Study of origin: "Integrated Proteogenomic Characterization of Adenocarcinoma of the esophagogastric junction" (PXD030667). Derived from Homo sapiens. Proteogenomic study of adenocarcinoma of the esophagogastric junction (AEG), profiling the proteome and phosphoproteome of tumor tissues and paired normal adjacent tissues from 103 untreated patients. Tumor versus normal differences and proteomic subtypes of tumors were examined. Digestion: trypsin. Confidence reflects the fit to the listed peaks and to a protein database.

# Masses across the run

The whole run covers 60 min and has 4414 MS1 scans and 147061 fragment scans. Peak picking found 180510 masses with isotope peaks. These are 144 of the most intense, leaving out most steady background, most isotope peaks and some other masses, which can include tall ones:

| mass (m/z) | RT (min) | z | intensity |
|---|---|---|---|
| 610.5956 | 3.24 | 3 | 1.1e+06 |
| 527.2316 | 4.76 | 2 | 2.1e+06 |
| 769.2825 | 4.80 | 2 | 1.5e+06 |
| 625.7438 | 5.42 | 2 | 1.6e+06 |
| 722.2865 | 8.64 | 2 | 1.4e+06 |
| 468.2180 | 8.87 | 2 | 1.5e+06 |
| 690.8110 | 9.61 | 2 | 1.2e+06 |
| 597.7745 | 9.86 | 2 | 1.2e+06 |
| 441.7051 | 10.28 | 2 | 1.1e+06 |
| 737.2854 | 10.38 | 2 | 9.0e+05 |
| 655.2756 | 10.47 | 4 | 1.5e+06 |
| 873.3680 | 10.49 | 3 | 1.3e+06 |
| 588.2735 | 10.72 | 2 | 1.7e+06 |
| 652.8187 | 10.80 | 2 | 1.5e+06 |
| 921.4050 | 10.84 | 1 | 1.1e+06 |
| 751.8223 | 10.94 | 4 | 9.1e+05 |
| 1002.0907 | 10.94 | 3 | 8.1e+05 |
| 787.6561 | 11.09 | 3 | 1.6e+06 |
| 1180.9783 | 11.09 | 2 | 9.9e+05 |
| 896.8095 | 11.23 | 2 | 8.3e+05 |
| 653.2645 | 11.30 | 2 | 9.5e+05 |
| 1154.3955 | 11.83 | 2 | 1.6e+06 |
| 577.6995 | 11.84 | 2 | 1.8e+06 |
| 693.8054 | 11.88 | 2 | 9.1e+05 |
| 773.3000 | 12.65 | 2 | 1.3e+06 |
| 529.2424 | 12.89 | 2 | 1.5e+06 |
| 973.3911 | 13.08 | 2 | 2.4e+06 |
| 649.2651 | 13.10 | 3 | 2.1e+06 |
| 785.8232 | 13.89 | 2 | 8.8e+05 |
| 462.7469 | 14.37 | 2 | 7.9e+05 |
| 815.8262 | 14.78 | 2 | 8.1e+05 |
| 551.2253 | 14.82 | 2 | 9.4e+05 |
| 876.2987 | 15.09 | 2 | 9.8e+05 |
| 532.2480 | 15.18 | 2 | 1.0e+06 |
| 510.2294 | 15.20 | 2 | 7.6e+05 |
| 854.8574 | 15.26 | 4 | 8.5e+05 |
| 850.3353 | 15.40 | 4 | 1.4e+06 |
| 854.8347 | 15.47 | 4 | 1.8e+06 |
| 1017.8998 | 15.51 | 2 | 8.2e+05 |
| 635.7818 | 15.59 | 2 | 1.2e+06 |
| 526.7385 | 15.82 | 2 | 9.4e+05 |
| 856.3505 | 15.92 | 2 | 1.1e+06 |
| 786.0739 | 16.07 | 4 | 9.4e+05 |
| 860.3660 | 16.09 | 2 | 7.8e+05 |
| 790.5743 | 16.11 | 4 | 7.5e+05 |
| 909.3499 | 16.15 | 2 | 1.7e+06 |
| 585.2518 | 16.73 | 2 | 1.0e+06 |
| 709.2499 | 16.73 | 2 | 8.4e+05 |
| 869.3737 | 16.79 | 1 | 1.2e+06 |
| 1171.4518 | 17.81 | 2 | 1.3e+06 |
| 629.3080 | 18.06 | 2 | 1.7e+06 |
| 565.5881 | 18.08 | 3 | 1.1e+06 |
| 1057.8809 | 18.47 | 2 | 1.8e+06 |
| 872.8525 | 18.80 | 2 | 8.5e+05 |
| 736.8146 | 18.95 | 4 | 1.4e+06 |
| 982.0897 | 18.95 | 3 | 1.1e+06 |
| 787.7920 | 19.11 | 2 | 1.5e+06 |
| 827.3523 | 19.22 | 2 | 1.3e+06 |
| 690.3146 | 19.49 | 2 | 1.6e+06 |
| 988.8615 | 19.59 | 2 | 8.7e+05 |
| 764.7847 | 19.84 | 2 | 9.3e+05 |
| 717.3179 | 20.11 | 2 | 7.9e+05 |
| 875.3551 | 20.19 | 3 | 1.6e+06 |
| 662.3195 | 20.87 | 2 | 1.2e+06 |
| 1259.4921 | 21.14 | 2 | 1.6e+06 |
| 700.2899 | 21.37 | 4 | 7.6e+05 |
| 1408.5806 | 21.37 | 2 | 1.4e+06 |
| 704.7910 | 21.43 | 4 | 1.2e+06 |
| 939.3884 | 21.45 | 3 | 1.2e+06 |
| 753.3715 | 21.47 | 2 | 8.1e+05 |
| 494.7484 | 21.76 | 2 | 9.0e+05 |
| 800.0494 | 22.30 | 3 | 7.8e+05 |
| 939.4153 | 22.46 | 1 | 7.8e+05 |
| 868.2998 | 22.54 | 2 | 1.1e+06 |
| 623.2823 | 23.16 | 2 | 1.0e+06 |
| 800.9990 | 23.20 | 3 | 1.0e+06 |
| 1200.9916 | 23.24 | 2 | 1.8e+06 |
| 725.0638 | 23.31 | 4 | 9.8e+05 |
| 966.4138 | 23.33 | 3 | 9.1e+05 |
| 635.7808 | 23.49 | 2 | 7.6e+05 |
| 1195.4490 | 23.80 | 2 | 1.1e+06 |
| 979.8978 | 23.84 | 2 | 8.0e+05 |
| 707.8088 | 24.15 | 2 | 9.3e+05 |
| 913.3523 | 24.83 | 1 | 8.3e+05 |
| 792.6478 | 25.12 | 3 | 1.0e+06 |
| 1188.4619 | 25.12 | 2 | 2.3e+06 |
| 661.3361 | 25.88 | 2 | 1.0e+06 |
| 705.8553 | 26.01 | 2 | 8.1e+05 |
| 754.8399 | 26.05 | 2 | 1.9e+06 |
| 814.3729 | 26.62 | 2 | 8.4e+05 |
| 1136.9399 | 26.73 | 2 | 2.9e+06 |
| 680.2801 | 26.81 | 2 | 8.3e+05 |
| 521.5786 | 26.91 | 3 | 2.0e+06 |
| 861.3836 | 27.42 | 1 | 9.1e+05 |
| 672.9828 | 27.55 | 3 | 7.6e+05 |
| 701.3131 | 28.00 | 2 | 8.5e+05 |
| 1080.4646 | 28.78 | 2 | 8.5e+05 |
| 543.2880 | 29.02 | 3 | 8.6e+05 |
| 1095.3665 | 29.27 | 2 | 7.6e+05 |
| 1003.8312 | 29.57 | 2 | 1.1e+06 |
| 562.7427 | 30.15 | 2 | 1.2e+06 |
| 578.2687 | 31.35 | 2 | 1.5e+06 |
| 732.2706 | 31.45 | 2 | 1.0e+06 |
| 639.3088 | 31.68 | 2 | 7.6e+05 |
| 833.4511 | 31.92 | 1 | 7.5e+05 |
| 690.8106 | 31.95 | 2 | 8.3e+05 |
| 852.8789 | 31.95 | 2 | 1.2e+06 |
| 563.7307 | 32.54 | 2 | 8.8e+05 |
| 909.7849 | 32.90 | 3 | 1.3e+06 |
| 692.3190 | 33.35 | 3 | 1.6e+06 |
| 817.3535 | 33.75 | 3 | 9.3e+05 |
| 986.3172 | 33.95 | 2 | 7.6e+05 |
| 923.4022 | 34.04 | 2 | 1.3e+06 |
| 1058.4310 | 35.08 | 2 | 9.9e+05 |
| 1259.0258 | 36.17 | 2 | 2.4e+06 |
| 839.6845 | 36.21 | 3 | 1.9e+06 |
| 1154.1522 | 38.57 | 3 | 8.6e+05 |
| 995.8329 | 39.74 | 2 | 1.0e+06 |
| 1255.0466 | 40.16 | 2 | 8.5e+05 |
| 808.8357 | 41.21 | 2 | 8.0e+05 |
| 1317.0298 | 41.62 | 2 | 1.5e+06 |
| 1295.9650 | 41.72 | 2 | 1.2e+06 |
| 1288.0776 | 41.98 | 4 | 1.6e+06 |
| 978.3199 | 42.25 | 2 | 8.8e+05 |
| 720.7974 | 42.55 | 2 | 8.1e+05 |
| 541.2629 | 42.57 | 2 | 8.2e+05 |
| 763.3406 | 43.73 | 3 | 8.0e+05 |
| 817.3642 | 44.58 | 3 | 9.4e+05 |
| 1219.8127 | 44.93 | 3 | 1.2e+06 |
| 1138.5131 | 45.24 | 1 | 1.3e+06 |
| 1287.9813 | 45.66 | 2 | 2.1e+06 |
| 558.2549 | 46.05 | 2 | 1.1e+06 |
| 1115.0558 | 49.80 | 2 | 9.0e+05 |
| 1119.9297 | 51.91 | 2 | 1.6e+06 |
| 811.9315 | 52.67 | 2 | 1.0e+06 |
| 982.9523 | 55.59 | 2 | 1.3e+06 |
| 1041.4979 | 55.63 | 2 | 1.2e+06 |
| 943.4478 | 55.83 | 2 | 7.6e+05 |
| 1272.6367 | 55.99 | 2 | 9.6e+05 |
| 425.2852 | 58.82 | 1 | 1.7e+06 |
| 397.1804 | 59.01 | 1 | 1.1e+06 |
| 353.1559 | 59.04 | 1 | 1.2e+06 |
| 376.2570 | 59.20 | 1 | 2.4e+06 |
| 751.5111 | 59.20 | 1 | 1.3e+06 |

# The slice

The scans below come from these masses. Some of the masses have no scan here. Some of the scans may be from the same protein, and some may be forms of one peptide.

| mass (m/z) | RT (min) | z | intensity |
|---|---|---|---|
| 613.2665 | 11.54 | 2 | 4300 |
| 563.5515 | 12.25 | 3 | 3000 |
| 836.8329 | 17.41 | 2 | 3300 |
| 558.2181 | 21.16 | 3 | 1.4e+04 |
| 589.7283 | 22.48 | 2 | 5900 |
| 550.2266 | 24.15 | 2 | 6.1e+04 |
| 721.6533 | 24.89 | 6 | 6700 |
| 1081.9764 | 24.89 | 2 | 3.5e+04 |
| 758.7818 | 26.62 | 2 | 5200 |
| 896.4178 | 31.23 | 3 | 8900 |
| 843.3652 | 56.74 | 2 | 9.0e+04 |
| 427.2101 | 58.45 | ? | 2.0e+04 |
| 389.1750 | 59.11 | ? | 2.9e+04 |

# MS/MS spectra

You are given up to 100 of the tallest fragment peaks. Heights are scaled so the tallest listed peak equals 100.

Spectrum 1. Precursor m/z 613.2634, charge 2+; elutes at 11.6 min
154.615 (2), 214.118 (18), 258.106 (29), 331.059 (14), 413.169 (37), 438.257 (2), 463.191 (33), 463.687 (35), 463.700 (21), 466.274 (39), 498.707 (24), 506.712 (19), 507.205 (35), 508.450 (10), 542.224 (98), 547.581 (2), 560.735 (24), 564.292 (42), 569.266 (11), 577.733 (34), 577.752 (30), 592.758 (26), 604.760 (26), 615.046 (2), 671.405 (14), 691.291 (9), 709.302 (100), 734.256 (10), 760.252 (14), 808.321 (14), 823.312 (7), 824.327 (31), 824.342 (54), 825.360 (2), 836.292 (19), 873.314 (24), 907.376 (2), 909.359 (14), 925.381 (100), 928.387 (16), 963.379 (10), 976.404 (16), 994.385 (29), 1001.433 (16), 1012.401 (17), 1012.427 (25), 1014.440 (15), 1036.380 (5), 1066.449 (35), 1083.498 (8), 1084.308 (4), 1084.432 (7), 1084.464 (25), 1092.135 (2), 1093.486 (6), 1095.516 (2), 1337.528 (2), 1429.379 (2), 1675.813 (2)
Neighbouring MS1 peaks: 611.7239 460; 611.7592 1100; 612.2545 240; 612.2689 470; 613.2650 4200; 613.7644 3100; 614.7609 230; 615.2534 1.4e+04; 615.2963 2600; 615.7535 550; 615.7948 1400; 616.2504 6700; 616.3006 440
Likeliest peptide: AAASTDY(ph)YKR
ID confidence: 85%
Alternatives: AAASTDYY(ph)KR (prob. 10%)
These differ only in where the modification sits.
Ions assigned for the leading candidate: y3 = 466.27, y4 = 709.30, y5 = 824.33, y6 = 925.38, y6²⁺ = 463.19, y7 = 1012.40, y7²⁺ = 506.71, y8²⁺ = 542.22, y9²⁺ = 577.75, b3 = 214.12, b7 = 760.25, y4-H2O = 691.29, y6-H2O = 907.38, y7-H2O = 994.39, prec-NH3²⁺ = 604.76

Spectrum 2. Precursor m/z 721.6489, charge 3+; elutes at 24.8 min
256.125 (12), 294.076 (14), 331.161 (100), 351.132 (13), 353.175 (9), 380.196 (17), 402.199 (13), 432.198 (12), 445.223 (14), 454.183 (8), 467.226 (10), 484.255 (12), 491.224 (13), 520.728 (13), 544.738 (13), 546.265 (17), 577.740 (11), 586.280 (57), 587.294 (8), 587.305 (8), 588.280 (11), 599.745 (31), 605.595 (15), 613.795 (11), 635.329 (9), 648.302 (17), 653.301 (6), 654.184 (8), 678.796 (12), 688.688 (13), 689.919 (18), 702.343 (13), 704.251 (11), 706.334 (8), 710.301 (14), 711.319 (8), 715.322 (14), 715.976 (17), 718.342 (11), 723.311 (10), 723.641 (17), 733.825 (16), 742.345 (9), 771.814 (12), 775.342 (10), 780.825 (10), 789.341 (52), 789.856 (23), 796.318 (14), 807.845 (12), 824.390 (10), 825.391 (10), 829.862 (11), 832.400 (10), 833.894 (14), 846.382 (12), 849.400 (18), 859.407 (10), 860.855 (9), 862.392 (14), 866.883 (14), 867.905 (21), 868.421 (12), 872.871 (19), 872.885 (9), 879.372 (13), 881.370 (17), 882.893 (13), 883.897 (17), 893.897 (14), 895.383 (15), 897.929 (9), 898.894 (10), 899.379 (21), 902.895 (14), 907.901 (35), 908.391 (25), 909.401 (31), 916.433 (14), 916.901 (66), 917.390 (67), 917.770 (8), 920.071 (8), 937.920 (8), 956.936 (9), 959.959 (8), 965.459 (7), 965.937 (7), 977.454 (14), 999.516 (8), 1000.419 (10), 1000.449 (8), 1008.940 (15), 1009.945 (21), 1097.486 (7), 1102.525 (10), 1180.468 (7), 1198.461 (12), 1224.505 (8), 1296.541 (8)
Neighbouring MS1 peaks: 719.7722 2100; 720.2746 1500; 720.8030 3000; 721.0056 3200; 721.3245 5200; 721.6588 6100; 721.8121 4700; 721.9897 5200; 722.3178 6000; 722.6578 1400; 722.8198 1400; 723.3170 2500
Likeliest peptide: S(ph)PSPPTQHTGQPPGQPSAPSQ
ID confidence: 40%
Alternatives: SPS(ph)PPTQHTGQPPGQPSAPSQ (prob. 15%); SPSPPTQHT(ph)GQPPGQPSAPSQ (prob. 15%)
These differ only in where the modification sits.
Ions assigned for the leading candidate: y3 = 331.16, y4 = 402.20, y6 = 586.28, y9 = 868.42, y10 = 965.46, b11²⁺ = 599.75, b15²⁺ = 789.34, b17²⁺ = 881.37, b18²⁺ = 916.90, b20²⁺ = 1008.94, y17-NH3²⁺ = 849.40, y18-NH3²⁺ = 897.93, b11-H2O = 1180.47, b15-NH3²⁺ = 780.83, b17-H3PO4²⁺ = 832.40, b17-NH3²⁺ = 872.87, b18-H3PO4²⁺ = 867.91, b18-H2O²⁺ = 907.90, b18-NH3²⁺ = 908.39, b19-H3PO4²⁺ = 916.43, b20-H3PO4²⁺ = 959.96, b20-NH3²⁺ = 1000.42, prec-NH3³⁺ = 715.98, int(PGQPS) = 467.23

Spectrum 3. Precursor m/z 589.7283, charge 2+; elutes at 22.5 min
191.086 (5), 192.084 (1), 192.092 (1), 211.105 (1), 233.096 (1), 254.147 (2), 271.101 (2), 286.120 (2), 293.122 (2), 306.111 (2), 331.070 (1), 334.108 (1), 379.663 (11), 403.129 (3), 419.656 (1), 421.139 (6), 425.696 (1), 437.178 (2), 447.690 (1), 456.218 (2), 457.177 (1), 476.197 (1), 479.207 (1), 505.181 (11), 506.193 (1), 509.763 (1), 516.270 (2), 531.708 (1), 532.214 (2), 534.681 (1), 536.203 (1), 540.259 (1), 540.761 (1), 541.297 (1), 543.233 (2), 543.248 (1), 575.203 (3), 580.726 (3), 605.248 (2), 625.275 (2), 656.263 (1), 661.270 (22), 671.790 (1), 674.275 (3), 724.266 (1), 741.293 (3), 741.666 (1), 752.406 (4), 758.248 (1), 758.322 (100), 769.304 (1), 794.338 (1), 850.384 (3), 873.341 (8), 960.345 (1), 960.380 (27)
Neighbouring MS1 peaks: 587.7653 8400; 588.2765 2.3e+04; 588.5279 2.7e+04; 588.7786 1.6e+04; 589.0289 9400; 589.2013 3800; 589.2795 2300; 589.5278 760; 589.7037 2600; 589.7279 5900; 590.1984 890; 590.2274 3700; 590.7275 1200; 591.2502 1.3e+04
Likeliest peptide: SMSDPGVSY(ph)R
ID confidence: 99%
Ions assigned: y3 = 505.18, y5 = 661.27, y6 = 758.32, y6²⁺ = 379.66, y7 = 873.34, y7²⁺ = 437.18, y8 = 960.38, b3 = 306.11, b4 = 421.14, b6 = 575.20, b7 = 674.28, y6-NH3 = 741.29, b4-H2O = 403.13, b7-H2O = 656.26, a2 = 191.09, prec-H2O²⁺ = 580.73, int(PGV) = 254.15, int(SY(ph)) = 331.07, int(MSD) = 334.11

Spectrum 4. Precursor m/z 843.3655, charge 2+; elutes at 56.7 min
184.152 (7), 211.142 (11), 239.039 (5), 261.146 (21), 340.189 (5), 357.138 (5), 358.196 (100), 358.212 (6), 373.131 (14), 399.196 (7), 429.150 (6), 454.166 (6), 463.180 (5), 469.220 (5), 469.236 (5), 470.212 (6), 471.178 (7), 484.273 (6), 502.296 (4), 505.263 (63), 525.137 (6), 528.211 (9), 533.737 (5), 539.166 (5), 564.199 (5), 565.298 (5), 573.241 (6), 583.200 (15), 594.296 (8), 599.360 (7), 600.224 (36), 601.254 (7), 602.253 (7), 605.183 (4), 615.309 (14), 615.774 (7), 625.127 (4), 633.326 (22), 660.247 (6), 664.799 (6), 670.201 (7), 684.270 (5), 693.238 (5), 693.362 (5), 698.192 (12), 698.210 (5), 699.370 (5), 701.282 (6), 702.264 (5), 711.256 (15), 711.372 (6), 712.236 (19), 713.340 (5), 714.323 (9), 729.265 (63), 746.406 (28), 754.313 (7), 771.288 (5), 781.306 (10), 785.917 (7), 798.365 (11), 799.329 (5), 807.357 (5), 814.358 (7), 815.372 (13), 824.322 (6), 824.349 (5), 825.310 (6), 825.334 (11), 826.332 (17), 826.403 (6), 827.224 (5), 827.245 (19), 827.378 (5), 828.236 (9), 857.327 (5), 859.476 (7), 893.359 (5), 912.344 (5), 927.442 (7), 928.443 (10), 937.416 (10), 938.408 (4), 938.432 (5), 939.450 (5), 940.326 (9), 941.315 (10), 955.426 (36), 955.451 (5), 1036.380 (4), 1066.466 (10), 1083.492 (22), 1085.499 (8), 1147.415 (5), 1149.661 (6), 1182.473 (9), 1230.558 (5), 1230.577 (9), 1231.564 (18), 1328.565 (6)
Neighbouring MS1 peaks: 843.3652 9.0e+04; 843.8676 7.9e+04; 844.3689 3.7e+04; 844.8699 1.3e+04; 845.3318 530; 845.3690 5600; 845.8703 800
Likeliest peptide: AS(ph)TDNEELLQFPLE
ID confidence: 65%
Alternatives: AST(ph)DNEELLQFPLE (prob. 35%)
These differ only in where the modification sits.
Ions assigned for the leading candidate: y2 = 261.15, y3 = 358.20, y4 = 505.26, y5 = 633.33, y6 = 746.41, y7 = 859.48, b2 = 239.04, b6 = 698.21, b7 = 827.25, b8 = 940.33, b11 = 1328.57, y3-H2O = 340.19, y5-H2O = 615.31, b4-H3PO4 = 357.14, b5-H3PO4 = 471.18, b6-H3PO4 = 600.22, b7-H3PO4 = 729.27, b9-H3PO4 = 955.43, b9-NH3 = 1036.38, b10-H3PO4 = 1083.49, b11-H3PO4 = 1230.56, a6 = 670.20, int(PL) = 211.14, int(FPL) = 358.21, int(ELLQ) = 484.27

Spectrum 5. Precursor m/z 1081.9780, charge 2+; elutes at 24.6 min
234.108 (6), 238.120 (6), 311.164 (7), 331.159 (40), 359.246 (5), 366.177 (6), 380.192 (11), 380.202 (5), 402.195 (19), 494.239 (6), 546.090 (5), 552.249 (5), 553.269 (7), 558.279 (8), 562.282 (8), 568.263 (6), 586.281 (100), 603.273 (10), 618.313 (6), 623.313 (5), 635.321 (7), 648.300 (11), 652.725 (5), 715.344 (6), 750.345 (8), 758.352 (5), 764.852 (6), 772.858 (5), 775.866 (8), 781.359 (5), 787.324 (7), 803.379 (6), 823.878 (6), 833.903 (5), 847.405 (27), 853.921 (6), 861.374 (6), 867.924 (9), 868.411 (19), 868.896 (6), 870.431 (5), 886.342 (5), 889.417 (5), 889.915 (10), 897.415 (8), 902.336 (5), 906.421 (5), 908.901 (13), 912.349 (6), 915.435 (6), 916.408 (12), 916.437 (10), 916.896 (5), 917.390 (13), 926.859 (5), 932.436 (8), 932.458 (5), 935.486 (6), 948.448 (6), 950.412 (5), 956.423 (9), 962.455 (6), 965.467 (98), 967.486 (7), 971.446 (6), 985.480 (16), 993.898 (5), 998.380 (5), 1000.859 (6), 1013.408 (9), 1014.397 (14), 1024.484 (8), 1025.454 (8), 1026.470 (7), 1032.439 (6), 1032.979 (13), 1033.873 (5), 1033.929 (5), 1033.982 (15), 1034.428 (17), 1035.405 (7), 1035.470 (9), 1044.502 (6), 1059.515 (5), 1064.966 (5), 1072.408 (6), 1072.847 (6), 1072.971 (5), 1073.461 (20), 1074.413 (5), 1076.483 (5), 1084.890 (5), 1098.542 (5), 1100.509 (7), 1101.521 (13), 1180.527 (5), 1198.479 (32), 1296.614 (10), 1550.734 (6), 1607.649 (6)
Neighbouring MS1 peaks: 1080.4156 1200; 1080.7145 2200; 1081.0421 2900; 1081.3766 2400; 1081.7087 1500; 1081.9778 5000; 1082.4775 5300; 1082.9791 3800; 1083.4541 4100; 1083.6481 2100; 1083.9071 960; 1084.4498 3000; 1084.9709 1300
Likeliest peptide: SPS(ph)PPTQHTGQPPGQPSAPSQ
ID confidence: 40%
Alternatives: S(ph)PSPPTQHTGQPPGQPSAPSQ (prob. 40%); SPSPPT(ph)QHTGQPPGQPSAPSQ (prob. 5%)
These differ only in where the modification sits.
Ions assigned for the leading candidate: y2 = 234.11, y3 = 331.16, y4 = 402.20, y6 = 586.28, y9 = 868.41, y10 = 965.47, y18²⁺ = 906.42, b8 = 912.35, b9 = 1013.41, b11 = 1198.48, b18²⁺ = 916.90, y6-H2O = 568.26, y10-NH3 = 948.45, y11-NH3 = 1076.48, y15-NH3²⁺ = 750.35, y18-H2O²⁺ = 897.42, b9-H3PO4 = 915.44, b11-H3PO4 = 1100.51, b19-H3PO4²⁺ = 916.44, b19-H2O²⁺ = 956.42, prec-H3PO4²⁺ = 1032.98, prec-H2O²⁺ = 1072.97, prec-NH3²⁺ = 1073.46, int(GQPP) = 380.19

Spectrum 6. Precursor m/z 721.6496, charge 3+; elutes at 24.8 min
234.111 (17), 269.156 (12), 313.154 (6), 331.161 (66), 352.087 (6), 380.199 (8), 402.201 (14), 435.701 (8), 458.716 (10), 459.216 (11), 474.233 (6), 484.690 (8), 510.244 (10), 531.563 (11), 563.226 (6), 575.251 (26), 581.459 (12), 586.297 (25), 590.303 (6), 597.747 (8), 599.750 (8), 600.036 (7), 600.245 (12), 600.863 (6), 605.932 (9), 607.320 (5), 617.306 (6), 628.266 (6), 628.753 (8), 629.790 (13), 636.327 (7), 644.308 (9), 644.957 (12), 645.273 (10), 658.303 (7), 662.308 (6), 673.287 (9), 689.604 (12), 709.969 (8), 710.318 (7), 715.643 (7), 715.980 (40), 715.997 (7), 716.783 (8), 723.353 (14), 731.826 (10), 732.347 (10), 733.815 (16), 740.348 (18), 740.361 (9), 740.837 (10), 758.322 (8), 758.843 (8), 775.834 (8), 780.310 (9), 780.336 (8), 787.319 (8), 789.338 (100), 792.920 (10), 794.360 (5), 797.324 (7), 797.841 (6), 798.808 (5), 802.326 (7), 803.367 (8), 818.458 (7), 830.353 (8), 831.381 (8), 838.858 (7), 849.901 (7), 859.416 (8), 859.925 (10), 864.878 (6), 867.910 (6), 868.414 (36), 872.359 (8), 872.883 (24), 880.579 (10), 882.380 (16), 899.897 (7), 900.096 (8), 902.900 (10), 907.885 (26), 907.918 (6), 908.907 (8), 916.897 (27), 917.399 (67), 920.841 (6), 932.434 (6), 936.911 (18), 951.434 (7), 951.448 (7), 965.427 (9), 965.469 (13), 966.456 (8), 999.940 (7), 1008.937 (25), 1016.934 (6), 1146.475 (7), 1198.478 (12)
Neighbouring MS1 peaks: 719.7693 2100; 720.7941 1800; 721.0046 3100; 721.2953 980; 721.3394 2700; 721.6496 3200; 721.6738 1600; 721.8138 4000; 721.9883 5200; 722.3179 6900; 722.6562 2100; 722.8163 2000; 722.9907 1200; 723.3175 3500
Likeliest peptide: S(ph)PSPPTQHTGQPPGQPSAPSQ
ID confidence: 50%
Alternatives: SPS(ph)PPTQHTGQPPGQPSAPSQ (prob. 25%)
These differ only in where the modification sits.
Ions assigned for the leading candidate: y2 = 234.11, y3 = 331.16, y4 = 402.20, y9 = 868.41, y10 = 965.47, b3 = 352.09, b11 = 1198.48, b11²⁺ = 599.75, b15²⁺ = 789.34, b18²⁺ = 916.90, b19²⁺ = 965.43, b20²⁺ = 1008.94, y3-H2O = 313.15, b15-H3PO4²⁺ = 740.35, b15-H2O²⁺ = 780.34, b17-NH3²⁺ = 872.88, b18-H3PO4²⁺ = 867.91, b18-H2O²⁺ = 907.89, b20-H2O²⁺ = 999.94, prec-H2O³⁺ = 715.64, prec-NH3³⁺ = 715.98

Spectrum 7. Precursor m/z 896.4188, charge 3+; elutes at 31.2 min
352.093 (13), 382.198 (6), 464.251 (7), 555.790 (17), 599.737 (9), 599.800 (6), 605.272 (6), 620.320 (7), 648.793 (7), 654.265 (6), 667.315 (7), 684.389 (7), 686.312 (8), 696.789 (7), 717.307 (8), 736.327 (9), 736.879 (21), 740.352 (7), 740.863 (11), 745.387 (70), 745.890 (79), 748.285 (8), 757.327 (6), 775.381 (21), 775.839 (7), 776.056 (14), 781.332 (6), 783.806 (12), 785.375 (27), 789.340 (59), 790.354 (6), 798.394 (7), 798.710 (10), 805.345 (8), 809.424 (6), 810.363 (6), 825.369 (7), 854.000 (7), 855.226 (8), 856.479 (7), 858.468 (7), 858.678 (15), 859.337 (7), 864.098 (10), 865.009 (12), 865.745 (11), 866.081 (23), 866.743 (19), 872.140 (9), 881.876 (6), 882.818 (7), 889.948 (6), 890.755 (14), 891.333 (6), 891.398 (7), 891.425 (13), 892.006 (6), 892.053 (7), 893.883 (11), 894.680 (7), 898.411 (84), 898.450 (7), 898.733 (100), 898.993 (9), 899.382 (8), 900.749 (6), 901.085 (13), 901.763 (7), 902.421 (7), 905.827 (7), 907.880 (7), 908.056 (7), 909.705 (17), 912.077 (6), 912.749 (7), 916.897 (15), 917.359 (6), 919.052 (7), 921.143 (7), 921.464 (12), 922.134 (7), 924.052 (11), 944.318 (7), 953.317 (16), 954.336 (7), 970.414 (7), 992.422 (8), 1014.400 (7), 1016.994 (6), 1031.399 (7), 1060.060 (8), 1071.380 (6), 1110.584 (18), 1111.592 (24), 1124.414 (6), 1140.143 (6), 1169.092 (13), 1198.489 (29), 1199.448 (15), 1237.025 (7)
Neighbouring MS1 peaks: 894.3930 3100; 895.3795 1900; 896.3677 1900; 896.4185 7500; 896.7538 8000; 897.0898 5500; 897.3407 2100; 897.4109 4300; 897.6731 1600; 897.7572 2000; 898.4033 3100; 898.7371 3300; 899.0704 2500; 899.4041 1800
Likeliest peptide: S(ph)PSPPTQHTGQPPGQPSAPSQLSAPR
ID confidence: 45%
Alternatives: SPS(ph)PPTQHTGQPPGQPSAPSQLSAPR (prob. 15%)
These differ only in where the modification sits.
Ions assigned for the leading candidate: y11 = 1110.58, y11²⁺ = 555.79, y15²⁺ = 745.39, y16²⁺ = 809.42, b3 = 352.09, b11 = 1198.49, b11²⁺ = 599.74, b13²⁺ = 696.79, b15²⁺ = 789.34, b18²⁺ = 916.90, y15-NH3²⁺ = 736.88, b15-H3PO4²⁺ = 740.35, b18-H2O²⁺ = 907.88, prec-NH3³⁺ = 890.76, y15²⁺ M+1 = 745.89, y11 M+1 = 1111.59

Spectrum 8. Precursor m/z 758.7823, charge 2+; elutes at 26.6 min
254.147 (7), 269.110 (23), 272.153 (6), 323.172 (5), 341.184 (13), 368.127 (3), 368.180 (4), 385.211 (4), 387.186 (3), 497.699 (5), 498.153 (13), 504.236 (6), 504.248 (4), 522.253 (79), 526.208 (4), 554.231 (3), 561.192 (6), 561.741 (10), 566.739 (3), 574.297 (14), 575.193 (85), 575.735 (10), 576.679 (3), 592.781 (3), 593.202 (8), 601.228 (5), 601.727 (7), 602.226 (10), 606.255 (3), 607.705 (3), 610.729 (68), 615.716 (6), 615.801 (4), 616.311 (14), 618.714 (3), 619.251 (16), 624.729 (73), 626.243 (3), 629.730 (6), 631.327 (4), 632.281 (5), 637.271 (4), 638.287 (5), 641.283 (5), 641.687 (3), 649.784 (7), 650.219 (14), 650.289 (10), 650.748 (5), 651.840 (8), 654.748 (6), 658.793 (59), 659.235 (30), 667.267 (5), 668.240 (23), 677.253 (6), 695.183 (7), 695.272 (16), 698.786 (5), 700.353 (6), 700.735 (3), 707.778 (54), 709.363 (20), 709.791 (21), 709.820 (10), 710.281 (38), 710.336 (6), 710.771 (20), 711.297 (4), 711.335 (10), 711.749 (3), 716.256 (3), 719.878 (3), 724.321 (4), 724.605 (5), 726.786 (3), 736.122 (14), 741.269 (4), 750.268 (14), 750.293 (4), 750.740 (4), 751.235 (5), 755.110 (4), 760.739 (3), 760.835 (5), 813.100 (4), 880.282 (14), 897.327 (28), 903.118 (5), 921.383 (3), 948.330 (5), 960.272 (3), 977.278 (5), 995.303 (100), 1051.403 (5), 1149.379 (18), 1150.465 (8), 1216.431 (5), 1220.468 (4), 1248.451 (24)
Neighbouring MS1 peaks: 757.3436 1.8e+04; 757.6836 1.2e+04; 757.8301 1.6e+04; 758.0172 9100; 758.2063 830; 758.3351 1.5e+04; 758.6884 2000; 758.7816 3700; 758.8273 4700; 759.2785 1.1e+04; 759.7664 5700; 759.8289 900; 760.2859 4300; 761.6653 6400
Likeliest peptide: YHGHS(ph)MSDPGVSY
ID confidence: 95%
Ions assigned: y2 = 269.11, y3 = 368.18, y5 = 522.25, y6 = 637.27, y7 = 724.32, y11 = 1216.43, y12²⁺ = 677.25, b7 = 880.28, b8 = 995.30, b8²⁺ = 498.15, b10 = 1149.38, b10²⁺ = 575.19, b11 = 1248.45, b11²⁺ = 624.73, b12²⁺ = 668.24, y5-H2O = 504.25, b6-H3PO4 = 695.27, b8-H3PO4 = 897.33, b8-H2O = 977.28, b9-H3PO4²⁺ = 497.70, b10-H3PO4 = 1051.40, b10-H3PO4²⁺ = 526.21, b11-H3PO4 = 1150.47, b11-H3PO4²⁺ = 575.74, b11-H2O²⁺ = 615.72, b12-H3PO4²⁺ = 619.25, b12-H2O²⁺ = 659.24, prec-H3PO4²⁺ = 709.79, prec-NH3²⁺ = 750.27, int(PGV) = 254.15

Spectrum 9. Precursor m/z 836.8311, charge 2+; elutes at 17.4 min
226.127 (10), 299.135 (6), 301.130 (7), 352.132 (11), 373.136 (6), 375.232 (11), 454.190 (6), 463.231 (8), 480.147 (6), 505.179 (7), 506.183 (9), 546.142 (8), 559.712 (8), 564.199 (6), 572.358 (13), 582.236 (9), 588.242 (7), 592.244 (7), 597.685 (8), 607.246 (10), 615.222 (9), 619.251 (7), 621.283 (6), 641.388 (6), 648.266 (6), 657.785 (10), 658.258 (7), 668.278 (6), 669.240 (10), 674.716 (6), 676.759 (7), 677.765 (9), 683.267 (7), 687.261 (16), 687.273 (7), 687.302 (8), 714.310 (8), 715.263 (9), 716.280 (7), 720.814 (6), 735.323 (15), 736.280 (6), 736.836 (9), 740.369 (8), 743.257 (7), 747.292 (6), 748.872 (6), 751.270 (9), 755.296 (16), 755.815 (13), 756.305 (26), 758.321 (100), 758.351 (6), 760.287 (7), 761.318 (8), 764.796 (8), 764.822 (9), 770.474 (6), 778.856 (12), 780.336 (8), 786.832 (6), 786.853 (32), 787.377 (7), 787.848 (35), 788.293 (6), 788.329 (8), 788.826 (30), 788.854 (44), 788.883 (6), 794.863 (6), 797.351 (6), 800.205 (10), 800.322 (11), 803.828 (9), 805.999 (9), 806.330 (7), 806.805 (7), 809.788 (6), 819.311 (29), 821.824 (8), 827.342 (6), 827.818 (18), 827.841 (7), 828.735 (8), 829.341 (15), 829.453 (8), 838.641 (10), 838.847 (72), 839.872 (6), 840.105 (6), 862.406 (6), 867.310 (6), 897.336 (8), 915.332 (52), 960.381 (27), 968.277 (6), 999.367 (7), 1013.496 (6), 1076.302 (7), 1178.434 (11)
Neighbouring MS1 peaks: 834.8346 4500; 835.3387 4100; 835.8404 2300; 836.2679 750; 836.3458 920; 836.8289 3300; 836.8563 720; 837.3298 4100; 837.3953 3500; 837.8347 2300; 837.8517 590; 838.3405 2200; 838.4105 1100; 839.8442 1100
Relative to scan 3, the neutral mass is about 494.21 Da heavier. The peaks in common include scan 3's y3, y6 and y8. Shifted by that mass: that scan's b3 to 800.32 (b7 here), b4 to 915.33 (b8 here).
Likeliest peptide: YHGHSMSDPGVSY(ph)R
ID confidence: 60%
Alternatives: YHGHSMSDPGVS(ph)YR (prob. 35%)
These differ only in where the modification sits.
Ions assigned for the leading candidate: y3 = 505.18, y6 = 758.32, y8 = 960.38, y10 = 1178.43, y11²⁺ = 658.26, y13²⁺ = 755.30, b2 = 301.13, b5 = 582.24, b7 = 800.32, b8 = 915.33, y12-H2O²⁺ = 677.77, b8-H2O = 897.34, b12-H2O²⁺ = 619.25, prec-H3PO4²⁺ = 787.85, prec-H2O²⁺ = 827.82

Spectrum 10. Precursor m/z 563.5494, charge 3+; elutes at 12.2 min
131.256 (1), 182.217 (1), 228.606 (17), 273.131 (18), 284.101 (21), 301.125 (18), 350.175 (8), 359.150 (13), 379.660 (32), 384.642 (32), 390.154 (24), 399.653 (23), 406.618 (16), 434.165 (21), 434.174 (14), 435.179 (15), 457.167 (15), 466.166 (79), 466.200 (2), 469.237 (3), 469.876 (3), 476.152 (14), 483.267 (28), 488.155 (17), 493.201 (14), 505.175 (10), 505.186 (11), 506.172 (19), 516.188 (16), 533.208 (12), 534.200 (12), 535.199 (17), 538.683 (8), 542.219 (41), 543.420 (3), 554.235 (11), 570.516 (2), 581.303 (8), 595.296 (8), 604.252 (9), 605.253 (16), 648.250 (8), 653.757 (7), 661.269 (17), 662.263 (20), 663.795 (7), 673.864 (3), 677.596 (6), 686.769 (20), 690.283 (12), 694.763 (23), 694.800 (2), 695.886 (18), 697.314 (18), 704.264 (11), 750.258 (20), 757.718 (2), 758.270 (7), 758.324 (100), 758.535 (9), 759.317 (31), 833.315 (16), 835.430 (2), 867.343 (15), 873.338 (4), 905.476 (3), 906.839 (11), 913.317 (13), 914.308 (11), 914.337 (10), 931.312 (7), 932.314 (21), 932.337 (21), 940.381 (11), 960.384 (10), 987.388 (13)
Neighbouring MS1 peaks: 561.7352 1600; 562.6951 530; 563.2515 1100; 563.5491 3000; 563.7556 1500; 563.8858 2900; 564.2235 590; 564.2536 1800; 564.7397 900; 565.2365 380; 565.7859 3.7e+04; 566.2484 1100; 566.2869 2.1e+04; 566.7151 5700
Against scan 3, this peptide measures about 510.18 Da heavier. Shared peaks include that scan's y3, y5, y6, y6²⁺, y7 and y8.
Likeliest peptide: YHGHSM(ox)SDPGVSY(ph)R
ID confidence: 99%
Ions assigned: y3 = 505.19, y4 = 604.25, y5 = 661.27, y6 = 758.32, y6²⁺ = 379.66, y7 = 873.34, y8 = 960.38, y12²⁺ = 694.76, b2 = 301.13, b8²⁺ = 466.17, y3-NH3 = 488.16, b7-H2O²⁺ = 399.65, b8-H2O = 913.32, b8-H2O²⁺ = 457.17, b10-H2O²⁺ = 534.20, a2 = 273.13, prec-CH4SO³⁺ = 542.22

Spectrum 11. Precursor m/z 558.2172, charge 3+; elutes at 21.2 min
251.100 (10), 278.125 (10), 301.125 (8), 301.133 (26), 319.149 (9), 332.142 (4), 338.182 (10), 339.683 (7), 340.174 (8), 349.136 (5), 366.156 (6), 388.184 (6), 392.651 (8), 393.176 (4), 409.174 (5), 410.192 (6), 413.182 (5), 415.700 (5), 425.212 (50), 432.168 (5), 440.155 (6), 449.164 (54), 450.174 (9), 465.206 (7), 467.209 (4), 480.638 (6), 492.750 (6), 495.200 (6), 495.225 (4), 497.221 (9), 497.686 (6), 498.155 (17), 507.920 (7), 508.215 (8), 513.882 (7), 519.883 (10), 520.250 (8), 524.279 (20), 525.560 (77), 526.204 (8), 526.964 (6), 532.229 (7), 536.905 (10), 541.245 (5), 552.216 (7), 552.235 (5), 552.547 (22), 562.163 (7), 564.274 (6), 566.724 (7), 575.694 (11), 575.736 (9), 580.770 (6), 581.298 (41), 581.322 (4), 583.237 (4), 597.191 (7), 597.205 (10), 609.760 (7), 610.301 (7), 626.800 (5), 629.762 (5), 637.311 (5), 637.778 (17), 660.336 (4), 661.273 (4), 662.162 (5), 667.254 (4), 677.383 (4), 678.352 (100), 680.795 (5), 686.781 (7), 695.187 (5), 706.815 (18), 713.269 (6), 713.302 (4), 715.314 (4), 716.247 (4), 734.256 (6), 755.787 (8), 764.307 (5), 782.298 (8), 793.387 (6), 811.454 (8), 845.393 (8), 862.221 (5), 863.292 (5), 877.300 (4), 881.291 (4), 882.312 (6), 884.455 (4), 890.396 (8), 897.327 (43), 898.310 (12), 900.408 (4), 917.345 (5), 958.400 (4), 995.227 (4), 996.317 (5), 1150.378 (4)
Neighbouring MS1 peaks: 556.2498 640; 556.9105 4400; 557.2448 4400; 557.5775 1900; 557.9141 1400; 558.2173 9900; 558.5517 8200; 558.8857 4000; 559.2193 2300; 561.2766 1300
Likeliest peptide: YHGHSMS(ph)DPGVSYR
ID confidence: 80%
Alternatives: YHGHS(ph)MSDPGVSYR (prob. 20%)
These differ only in where the modification sits.
Ions assigned for the leading candidate: y2 = 338.18, y3 = 425.21, y4 = 524.28, y5 = 581.30, y6 = 678.35, y6²⁺ = 339.68, y7 = 793.39, y12²⁺ = 686.78, b2 = 301.13, b4 = 495.20, b6 = 713.27, b8²⁺ = 498.16, y5-NH3 = 564.27, y6-H2O = 660.34, y7-H2O²⁺ = 388.18, y9-H3PO4²⁺ = 497.22, y12-H3PO4²⁺ = 637.78, b7-H3PO4 = 782.30, b8-H3PO4 = 897.33, b8-H3PO4²⁺ = 449.16, b9-H3PO4²⁺ = 497.69, b10-H3PO4²⁺ = 526.20, b11-H3PO4²⁺ = 575.74, a4 = 467.21, prec-H3PO4³⁺ = 525.56, prec-H2O³⁺ = 552.22, prec-NH3³⁺ = 552.55, int(SY) = 251.10

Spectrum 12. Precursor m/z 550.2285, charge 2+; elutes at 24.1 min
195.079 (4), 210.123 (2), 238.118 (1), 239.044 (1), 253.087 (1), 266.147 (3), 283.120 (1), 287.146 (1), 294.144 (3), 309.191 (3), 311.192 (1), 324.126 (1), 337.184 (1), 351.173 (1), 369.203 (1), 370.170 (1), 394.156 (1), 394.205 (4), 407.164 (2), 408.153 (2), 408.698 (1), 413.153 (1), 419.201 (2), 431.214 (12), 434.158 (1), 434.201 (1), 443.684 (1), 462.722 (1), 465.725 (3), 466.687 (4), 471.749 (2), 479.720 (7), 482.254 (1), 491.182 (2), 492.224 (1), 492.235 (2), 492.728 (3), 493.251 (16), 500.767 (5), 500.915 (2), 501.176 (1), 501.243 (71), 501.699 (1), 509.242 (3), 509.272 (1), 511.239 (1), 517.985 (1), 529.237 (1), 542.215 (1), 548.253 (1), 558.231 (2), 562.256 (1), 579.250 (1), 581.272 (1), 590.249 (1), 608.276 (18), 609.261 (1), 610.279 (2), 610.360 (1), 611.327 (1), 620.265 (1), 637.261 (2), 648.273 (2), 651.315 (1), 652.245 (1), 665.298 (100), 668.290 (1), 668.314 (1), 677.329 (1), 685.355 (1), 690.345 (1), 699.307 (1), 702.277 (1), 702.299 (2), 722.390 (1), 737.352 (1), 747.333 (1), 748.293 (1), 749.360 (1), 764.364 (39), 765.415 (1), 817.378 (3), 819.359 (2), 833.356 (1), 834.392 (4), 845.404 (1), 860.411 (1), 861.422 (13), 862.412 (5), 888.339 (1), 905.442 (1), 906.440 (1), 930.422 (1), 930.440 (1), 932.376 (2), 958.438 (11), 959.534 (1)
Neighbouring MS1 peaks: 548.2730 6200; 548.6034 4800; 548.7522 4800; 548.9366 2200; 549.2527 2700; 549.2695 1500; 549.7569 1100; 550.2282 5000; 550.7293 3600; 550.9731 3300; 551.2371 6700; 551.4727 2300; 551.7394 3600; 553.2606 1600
Likeliest peptide: AS(ph)PVGDGNFR
ID confidence: 99%
Ions assigned: y4 = 493.25, y5 = 608.28, y6 = 665.30, y7 = 764.36, y8 = 861.42, y8²⁺ = 431.21, b2 = 239.04, y3-NH3 = 419.20, y6-NH3 = 648.27, y7-NH3 = 747.33, y9-H3PO4 = 930.44, y9-H3PO4²⁺ = 465.73, b3-H3PO4 = 238.12, b4-H3PO4 = 337.18, b5-H3PO4 = 394.21, b6-H3PO4 = 509.24, prec-H3PO4²⁺ = 501.24

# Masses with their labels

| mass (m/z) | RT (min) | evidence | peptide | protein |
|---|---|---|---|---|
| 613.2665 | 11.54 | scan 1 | AAASTDY(ph)YKR (site uncertain) | PDHA1 |
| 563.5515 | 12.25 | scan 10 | YHGHSM(ox)SDPGVSY(ph)R | PDHA1 (or a close relative) |
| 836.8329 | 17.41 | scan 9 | YHGHSMSDPGVSY(ph)R (site uncertain) | PDHA1 (or a close relative) |
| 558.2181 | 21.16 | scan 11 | YHGHSMS(ph)DPGVSYR (site uncertain) | PDHA1 (or a close relative) |
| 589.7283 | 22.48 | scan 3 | SMSDPGVSY(ph)R | PDHA1 (or a close relative) |
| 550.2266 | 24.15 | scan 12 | AS(ph)PVGDGNFR | C2CD5 |
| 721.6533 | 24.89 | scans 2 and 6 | S(ph)PSPPTQHTGQPPGQPSAPSQ (uncertain) | ARHGAP17, if the peptide is right |
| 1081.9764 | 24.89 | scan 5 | SPS(ph)PPTQHTGQPPGQPSAPSQ (site uncertain) | ARHGAP17 |
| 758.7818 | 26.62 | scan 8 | YHGHS(ph)MSDPGVSY | PDHA1 (or a close relative) |
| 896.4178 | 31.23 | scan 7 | S(ph)PSPPTQHTGQPPGQPSAPSQLSAPR (only a guess) | ARHGAP17, if the peptide is right |
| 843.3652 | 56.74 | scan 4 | AS(ph)TDNEELLQFPLE (site uncertain) | C2CD5 |
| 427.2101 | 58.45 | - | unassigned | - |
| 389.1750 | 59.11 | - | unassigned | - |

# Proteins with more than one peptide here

- Scans 1, 3, 8, 9, 10 and 11: 4 peptides of Pyruvate dehydrogenase E1 component subunit alpha, somatic form, mitochondrial (PDHA1, P08559). These scans cover residues 236-245 and 289-302 of its 390 residues. 3 of the peptides could also come from a close relative.
- Scans 4 and 12: 2 peptides of C2 domain-containing protein 5 (C2CD5, Q86YS7). These scans cover residues 816-829 and 851-860 of its 1000 residues.